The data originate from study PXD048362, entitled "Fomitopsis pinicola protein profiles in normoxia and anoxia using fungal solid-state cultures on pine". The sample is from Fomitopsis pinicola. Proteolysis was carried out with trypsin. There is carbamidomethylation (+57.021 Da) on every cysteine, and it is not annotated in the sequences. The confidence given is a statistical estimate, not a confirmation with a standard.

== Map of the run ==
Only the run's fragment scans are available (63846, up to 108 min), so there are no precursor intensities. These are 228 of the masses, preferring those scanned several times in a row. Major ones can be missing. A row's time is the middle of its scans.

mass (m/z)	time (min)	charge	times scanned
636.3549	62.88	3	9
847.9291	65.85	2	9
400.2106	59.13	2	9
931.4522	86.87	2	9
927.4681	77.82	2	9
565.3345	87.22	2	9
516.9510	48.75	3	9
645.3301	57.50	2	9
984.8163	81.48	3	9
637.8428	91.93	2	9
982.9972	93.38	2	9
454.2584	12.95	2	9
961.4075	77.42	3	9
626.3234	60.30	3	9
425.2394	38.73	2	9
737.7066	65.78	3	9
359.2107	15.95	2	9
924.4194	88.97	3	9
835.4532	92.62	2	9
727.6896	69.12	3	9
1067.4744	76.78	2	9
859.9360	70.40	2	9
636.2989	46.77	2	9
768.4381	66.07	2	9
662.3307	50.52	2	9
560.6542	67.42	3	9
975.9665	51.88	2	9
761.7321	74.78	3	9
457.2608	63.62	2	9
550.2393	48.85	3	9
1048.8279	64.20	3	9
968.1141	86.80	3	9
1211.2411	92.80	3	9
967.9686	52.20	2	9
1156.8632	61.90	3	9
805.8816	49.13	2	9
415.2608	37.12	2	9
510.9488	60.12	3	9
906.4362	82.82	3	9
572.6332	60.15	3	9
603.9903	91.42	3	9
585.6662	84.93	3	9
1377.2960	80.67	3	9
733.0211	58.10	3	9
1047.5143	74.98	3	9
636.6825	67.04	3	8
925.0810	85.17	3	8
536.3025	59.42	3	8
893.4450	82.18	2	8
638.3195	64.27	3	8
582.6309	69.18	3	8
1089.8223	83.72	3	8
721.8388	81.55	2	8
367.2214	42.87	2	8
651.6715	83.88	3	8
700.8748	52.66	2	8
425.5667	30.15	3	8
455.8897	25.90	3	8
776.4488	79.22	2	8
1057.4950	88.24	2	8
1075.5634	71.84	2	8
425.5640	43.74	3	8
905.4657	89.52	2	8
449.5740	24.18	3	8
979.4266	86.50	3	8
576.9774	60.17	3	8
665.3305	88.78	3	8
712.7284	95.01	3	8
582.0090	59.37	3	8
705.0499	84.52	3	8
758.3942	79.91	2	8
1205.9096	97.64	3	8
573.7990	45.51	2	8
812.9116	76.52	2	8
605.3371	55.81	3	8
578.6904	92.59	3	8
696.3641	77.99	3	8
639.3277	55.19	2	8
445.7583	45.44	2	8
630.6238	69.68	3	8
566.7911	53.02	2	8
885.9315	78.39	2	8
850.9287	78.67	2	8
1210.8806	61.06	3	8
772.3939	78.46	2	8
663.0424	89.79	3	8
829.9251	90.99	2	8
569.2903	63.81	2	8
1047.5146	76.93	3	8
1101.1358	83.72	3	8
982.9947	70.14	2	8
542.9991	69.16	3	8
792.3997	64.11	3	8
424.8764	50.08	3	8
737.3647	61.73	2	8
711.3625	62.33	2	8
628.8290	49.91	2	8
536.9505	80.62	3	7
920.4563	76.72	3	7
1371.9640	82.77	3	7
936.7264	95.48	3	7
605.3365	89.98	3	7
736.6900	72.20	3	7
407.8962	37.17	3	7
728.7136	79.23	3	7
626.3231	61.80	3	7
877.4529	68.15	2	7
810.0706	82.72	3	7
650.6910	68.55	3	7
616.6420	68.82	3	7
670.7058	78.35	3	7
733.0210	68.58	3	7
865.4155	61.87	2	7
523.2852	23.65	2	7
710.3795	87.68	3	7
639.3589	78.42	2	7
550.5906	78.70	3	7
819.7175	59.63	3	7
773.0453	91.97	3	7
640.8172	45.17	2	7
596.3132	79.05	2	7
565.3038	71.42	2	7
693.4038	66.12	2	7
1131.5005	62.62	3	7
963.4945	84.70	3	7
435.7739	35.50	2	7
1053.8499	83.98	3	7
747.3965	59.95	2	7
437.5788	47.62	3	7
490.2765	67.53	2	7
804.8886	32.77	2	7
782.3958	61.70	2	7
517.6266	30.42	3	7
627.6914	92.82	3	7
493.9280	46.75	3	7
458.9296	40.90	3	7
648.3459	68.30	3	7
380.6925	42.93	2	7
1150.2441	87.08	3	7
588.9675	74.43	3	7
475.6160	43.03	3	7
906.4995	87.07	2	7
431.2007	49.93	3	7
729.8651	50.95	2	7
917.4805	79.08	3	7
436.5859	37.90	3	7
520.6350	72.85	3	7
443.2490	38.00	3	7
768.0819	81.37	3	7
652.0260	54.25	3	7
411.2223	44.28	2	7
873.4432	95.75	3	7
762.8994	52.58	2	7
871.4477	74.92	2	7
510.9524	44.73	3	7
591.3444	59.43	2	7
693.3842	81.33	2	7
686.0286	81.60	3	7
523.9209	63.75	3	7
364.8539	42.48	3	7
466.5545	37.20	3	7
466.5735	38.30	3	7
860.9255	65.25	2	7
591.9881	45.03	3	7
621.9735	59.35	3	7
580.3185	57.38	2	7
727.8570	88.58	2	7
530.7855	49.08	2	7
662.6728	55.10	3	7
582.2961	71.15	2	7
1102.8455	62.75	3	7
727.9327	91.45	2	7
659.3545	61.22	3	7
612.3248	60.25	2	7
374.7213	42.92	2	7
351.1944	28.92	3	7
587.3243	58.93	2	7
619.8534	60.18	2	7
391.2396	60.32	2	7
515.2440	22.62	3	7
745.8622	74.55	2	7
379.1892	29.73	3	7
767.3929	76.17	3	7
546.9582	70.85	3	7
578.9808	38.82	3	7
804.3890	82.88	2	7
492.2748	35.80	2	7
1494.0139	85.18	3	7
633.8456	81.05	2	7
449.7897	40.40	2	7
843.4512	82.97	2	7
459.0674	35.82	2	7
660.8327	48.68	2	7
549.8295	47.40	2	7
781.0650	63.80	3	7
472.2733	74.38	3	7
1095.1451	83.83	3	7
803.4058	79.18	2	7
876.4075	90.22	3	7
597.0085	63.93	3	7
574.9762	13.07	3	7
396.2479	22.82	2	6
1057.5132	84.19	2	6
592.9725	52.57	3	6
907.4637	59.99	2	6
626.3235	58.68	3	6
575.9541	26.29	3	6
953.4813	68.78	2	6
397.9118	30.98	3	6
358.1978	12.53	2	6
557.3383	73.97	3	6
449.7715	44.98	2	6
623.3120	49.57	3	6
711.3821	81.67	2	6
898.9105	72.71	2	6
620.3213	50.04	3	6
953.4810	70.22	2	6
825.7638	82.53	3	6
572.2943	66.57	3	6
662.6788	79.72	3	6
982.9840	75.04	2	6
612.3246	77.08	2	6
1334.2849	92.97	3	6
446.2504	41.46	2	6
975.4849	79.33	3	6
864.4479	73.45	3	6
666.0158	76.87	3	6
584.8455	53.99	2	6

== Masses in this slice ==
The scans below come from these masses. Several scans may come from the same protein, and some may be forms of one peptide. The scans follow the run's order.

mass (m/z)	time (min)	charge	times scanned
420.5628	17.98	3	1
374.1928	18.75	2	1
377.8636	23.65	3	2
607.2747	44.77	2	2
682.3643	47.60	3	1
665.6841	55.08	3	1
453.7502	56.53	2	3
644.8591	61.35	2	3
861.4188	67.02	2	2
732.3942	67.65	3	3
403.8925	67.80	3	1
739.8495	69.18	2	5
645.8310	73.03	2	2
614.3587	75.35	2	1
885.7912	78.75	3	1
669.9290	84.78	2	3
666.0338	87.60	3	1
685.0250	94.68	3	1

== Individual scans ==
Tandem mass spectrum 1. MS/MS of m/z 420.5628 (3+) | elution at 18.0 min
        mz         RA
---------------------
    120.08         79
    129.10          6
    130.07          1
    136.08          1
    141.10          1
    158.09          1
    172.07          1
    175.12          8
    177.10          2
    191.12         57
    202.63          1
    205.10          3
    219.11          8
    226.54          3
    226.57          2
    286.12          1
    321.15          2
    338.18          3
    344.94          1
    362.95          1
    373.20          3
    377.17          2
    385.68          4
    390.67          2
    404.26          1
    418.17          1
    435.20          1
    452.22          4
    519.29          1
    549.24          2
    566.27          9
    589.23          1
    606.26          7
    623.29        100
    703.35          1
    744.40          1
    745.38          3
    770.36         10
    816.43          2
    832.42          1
Peak annotations: 158.09 y1-NH3; 175.12 y1; 202.63 y3++; 373.20 y6++; 404.26 y3; 519.29 y4; 745.38 y6; 832.42 y7
ID: KIWSPEDTKR [fairly high]
Probably co-isolated: AFGNNYR/2 at m/z 421.20, with 219.11 b2; 338.18 y2; 452.22 y3; 566.27 y4; 623.29 y5; 770.36 y6

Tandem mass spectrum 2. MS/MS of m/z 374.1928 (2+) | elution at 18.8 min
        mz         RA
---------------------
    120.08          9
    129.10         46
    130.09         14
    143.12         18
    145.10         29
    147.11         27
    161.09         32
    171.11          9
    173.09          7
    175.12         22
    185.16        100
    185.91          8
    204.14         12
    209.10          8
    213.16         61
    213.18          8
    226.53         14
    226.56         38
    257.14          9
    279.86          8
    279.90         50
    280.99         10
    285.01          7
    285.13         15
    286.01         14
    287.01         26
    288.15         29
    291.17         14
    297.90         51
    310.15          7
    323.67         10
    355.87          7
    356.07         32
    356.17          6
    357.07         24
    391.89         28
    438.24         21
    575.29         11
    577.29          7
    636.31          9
Peak annotations: 120.08 immonium F; 129.10 y1-H2O; 130.09 y1-NH3; 145.10 a2; 147.11 y1; 173.09 b2; 204.14 y2; 288.15 y5++; 291.17 y3; 310.15 b3; 323.67 y6++; 356.17 internal AHF; 438.24 y4; 575.29 y5
ID: TAHFSGK [high]

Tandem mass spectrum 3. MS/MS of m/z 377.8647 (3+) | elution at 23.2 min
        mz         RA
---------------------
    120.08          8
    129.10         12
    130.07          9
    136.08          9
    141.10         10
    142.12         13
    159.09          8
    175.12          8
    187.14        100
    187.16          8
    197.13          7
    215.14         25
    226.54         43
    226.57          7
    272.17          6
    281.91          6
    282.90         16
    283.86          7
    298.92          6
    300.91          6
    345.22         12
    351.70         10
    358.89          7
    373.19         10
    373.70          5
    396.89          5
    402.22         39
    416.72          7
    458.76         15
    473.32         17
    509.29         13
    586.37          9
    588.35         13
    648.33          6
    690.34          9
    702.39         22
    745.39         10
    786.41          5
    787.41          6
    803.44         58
Compared with scan 1, the neutral mass is about 128.09 Da lighter. Shared peaks include that scan's y1, y6 and y6++.
Peak annotations: 159.09 immonium W; 175.12 y1; 272.17 a2; 373.19 y6++; 416.72 y7++; 648.33 y5; 745.39 y6
ID: IWSPEDTKR [fairly high]

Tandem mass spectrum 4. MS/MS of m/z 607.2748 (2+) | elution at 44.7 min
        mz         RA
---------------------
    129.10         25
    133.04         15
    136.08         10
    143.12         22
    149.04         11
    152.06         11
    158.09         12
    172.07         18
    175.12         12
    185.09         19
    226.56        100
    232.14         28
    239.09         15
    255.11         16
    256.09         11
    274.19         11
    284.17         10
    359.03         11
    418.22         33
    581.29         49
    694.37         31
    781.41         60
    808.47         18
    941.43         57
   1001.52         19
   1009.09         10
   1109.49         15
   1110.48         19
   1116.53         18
Peak annotations: 133.04 immonium C(cam); 136.08 immonium Y; 158.09 y1-NH3; 172.07 b2; 175.12 y1; 232.14 y2; 255.11 b3-H2O; 256.09 b3-NH3; 418.22 y3; 581.29 y4; 694.37 y5; 781.41 y6; 941.43 y7
ID: NGTCSLYWGR [high]

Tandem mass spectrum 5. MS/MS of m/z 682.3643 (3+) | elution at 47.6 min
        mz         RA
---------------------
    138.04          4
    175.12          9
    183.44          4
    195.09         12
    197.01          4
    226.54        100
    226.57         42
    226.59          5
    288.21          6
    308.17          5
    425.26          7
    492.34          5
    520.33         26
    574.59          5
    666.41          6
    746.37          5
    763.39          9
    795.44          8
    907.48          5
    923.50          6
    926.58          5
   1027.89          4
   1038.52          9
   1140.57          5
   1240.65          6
Peak annotations: 175.12 y1; 195.09 b2; 288.21 y2; 308.17 b3; 425.26 y3; 520.33 b5; 666.41 y5; 763.39 y13++; 795.44 y6; 923.50 y7; 1038.52 y8; 1240.65 y10
ID: HGLLVPSTTTDQELQHLR [high]

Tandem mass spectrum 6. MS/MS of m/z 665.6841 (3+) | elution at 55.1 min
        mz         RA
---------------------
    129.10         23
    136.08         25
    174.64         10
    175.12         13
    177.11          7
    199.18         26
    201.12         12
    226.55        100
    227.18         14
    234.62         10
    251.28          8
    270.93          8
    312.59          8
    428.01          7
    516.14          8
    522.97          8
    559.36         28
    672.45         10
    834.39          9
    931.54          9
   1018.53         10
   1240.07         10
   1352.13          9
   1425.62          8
Peak annotations: 136.08 immonium Y; 175.12 y1; 199.18 a2; 227.18 b2; 559.36 y5; 672.45 y6; 1018.53 y10
ID: LLADKTDGYSGSDISVVVR [fairly high]

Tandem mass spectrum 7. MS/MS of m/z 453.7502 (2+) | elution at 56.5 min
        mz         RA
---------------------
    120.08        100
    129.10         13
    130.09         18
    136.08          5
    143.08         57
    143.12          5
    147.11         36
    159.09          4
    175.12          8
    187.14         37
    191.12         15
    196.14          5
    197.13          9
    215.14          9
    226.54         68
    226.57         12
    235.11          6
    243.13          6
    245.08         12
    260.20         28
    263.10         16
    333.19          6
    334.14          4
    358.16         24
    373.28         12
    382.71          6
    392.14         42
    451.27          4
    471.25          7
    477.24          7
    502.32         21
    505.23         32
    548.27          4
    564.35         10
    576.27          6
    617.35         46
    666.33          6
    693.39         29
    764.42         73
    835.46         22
Peak annotations: 120.08 immonium F; 129.10 y1-H2O; 130.09 y1-NH3; 143.08 b2; 147.11 y1; 215.14 internal EL-CO; 235.11 internal FD-CO; 243.13 internal EL; 245.08 internal DE; 260.20 y2; 263.10 internal FD; 334.14 internal AFD; 358.16 internal DEL; 373.28 y3; 382.71 y6++; 392.14 internal FDE; 471.25 internal DELI; 502.32 y4; 505.23 internal FDEL; 617.35 y5; 764.42 y6; 835.46 y7
ID: AAFDELIK [high]

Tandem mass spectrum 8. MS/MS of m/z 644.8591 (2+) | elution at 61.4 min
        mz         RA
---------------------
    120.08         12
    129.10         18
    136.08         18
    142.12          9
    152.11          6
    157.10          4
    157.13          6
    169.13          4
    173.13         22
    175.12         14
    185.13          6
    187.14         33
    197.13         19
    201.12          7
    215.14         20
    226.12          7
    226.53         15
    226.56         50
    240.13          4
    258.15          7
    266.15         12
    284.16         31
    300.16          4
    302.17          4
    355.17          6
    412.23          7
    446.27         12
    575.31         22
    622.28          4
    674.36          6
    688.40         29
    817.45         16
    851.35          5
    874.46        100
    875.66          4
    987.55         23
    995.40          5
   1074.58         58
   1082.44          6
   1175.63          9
Peak annotations: 157.13 internal AI-CO; 173.13 internal SL-CO; 175.12 y1; 185.13 internal AI; 187.14 a2; 197.13 b2-H2O; 201.12 internal SL; 215.14 b2; 240.13 internal SLG-H2O; 258.15 internal SLG; 284.16 b3-H2O; 302.17 b3; 817.45 y7; 874.46 y8; 987.55 y9; 1074.58 y10; 1175.63 y11
ID: LTSLGDIETAIR [high]

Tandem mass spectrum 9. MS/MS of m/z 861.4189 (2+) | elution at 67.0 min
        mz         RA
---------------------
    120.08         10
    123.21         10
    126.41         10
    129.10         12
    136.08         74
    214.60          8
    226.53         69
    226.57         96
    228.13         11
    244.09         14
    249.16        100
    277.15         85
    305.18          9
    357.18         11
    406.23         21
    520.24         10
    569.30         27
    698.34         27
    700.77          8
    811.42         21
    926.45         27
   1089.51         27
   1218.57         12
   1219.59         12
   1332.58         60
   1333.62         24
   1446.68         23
Peak annotations: none
ID: unknown

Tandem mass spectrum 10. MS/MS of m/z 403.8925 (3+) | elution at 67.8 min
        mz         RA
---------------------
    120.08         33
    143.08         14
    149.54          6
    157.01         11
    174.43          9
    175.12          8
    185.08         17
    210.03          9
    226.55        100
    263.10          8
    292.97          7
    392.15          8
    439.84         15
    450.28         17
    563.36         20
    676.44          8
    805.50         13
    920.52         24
Relative to scan 7, this peptide measures about 303.17 Da heavier. Shared peaks include scan 7's b2. Shifted by that mass: scan 7's y1 to 450.28 (y3 here), y2 to 563.36 (y4 here), y3 to 676.44 (y5 here), y4 to 805.50 (y6 here), y5 to 920.52 (y7 here).
Peak annotations: 120.08 immonium F; 143.08 b2; 175.12 y1; 263.10 internal FD; 392.15 internal FDE; 450.28 y3; 563.36 y4; 676.44 y5; 805.50 y6; 920.52 y7
ID: AAFDELIKFR [high]

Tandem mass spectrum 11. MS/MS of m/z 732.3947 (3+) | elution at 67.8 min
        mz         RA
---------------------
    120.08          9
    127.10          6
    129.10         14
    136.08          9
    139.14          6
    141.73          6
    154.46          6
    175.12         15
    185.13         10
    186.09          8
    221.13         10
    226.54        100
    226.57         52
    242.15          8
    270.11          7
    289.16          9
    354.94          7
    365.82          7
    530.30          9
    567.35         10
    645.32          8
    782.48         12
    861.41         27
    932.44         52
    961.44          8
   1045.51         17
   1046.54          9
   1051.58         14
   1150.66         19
Peak annotations: 175.12 y1; 270.11 internal PDG; 289.16 y2; 530.30 y4; 567.35 internal PLSGLV; 645.32 y5; 782.48 b8; 861.41 y7; 932.44 y8; 1045.51 y9; 1051.58 b11; 1150.66 b12
ID: SKPLSGLVPDGVIAESDLQNR [fairly high]

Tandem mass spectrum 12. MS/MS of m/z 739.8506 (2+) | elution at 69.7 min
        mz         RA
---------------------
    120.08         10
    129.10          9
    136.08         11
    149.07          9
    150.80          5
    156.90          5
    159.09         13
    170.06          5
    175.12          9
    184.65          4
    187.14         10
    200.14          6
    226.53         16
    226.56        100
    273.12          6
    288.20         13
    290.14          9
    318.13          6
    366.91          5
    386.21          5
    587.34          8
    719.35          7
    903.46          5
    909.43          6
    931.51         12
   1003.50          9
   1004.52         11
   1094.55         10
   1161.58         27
Peak annotations: 159.09 immonium W; 175.12 y1; 288.20 y2; 290.14 a2; 318.13 b2; 386.21 y3-NH3; 587.34 y5; 1003.50 y9; 1161.58 y11
ID: WMSATAEDALDLR [fairly high]

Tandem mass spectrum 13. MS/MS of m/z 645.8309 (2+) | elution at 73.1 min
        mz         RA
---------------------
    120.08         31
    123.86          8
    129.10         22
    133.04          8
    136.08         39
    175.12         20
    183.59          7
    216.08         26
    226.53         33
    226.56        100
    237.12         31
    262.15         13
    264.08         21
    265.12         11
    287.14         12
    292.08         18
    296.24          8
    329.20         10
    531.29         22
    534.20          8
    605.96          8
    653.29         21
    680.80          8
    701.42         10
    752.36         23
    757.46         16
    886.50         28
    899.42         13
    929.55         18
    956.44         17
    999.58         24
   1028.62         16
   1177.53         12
Peak annotations: 133.04 a1; 175.12 y1; 264.08 a2; 292.08 b2; 329.20 y3; 531.29 y5; 534.20 b4; 757.46 y7; 886.50 y8; 999.58 y9
ID: CMLELLTTPGR [high]

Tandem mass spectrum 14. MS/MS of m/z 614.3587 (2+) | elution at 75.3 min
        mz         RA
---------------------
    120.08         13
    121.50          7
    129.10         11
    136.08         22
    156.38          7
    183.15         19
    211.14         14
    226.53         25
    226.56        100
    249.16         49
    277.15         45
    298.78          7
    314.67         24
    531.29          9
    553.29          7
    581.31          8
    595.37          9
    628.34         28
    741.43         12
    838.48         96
Peak annotations: 136.08 immonium Y; 183.15 internal IP-CO; 211.14 internal IP; 249.16 a2; 277.15 b2; 314.67 y6++; 531.29 y5; 628.34 y6; 741.43 y7; 838.48 y8
ID: IYIPLPGVEAR [high]

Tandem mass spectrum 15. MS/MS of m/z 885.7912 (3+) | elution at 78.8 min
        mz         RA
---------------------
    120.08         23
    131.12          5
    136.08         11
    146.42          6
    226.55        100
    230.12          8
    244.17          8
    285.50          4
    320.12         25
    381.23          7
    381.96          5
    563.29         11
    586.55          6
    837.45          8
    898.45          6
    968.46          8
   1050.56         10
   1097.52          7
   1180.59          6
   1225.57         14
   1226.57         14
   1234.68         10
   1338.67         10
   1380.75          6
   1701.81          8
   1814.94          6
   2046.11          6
Peak annotations: 136.08 immonium Y; 230.12 b2; 244.17 y2; 837.45 b8-H2O; 1050.56 y10; 1234.68 y12; 1701.81 y16
ID: QTIADNVLVGSYCAITNQGGLVHPK [low]

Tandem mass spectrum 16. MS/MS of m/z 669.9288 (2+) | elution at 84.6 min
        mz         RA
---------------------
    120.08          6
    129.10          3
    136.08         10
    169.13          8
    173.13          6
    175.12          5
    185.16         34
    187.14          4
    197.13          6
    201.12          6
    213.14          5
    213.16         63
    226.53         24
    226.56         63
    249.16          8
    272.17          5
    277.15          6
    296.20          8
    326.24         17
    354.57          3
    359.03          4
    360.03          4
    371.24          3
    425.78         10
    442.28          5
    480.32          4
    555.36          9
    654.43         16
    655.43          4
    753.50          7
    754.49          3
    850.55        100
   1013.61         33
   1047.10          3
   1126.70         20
Peak annotations: 136.08 immonium Y; 175.12 y1; 185.16 a2; 213.16 b2; 272.17 y2; 326.24 internal IVI; 371.24 y3; 442.28 y4; 555.36 y5; 654.43 y6; 1126.70 y10
ID: IVVYPIVIAVPR [fairly high]

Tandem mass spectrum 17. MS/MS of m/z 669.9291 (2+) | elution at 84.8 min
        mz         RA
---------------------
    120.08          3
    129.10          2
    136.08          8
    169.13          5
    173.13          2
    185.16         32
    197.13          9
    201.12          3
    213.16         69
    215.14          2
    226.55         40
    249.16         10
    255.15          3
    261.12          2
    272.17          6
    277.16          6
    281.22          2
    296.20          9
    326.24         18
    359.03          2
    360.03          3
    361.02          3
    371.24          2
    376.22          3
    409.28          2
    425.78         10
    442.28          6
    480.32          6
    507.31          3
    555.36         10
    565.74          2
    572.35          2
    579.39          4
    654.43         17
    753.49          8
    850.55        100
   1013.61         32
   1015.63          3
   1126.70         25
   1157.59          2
The same precursor as scan 16 and at about the same time. Shared peaks include that scan's b2, y2, y3, y4, y5, y6 and y10.
Peak annotations: 136.08 immonium Y; 185.16 a2; 213.16 b2; 255.15 y2-NH3; 272.17 y2; 326.24 internal IVI; 371.24 y3; 442.28 y4; 555.36 y5; 572.35 b5; 654.43 y6; 1126.70 y10
ID: IVVYPIVIAVPR [fairly high]

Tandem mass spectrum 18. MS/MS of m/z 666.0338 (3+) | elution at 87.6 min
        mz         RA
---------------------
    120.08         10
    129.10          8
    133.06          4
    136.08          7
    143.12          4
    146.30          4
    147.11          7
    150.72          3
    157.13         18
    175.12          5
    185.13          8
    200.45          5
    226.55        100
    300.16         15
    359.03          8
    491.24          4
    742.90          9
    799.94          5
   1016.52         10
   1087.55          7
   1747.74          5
Peak annotations: 120.08 immonium F; 129.10 y1-H2O; 147.11 y1; 157.13 a2; 185.13 b2; 300.16 b3; 742.90 y14++; 1016.52 y9; 1087.55 y10
ID: ALDVIGLNLAHQFEGLSAK [fairly high]

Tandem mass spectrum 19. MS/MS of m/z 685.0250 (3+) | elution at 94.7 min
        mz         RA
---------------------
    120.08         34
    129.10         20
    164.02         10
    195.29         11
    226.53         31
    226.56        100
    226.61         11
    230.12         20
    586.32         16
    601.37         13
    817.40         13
Peak annotations: 120.08 immonium F; 129.10 y1-H2O; 230.12 b3; 586.32 y5; 817.40 y8
ID: SAALYALGTFLGASGSPDLNK [low]

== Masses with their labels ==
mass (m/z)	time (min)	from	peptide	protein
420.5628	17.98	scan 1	KIWSPEDTKR	Uncharacterized protein (S8FAD6)
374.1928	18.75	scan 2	TAHFSGK	Uncharacterized protein (S8FAD6)
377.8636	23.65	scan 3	IWSPEDTKR	Uncharacterized protein (S8FAD6)
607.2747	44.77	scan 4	NGTCSLYWGR	Uncharacterized protein (S8FAD6)
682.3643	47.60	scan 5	HGLLVPSTTTDQELQHLR	TIF6
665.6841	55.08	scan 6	LLADKTDGYSGSDISVVVR	vesicle-fusing ATPase (S8DZZ1)
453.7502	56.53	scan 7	AAFDELIK	Uncharacterized protein (S8FAD6)
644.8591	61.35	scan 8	LTSLGDIETAIR	Uncharacterized protein (S8FAD6)
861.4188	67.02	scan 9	unknown	-
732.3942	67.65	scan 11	SKPLSGLVPDGVIAESDLQNR	Uncharacterized protein (S8FAD6)
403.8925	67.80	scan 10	AAFDELIKFR	Uncharacterized protein (S8FAD6)
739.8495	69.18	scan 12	WMSATAEDALDLR	Uncharacterized protein (S8FAD6)
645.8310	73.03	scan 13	CMLELLTTPGR	Uncharacterized protein (S8FAD6)
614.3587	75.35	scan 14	IYIPLPGVEAR	vesicle-fusing ATPase (S8DZZ1)
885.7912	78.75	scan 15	QTIADNVLVGSYCAITNQGGLVHPK (uncertain)	TIF6, if the peptide is right
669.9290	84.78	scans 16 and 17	IVVYPIVIAVPR	Uncharacterized protein (S8FAD6)
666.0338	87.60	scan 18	ALDVIGLNLAHQFEGLSAK	Raptor N-terminal CASPase-like domain-containing protein (A0A165L818)
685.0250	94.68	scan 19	SAALYALGTFLGASGSPDLNK (uncertain)	Raptor N-terminal CASPase-like domain-containing protein (A0A165L818), if the peptide is right

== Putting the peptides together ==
- Scans 1, 2, 3, 4, 7, 8, 10, 11, 12, 13, 16 and 17: 11 peptides of Uncharacterized protein (FOMPIDRAFT_1126211, S8FAD6, Fomitopsis schrenkii). These scans cover residues 141-163, 194-204, 210-216, 246-276, 280-289 and 349-372 of its 528 residues.
- Scans 6 and 14: 2 peptides of vesicle-fusing ATPase (FOMPIDRAFT_1037661, S8DZZ1, Fomitopsis schrenkii). These scans cover residues 292-302 and 324-342 of its 436 residues.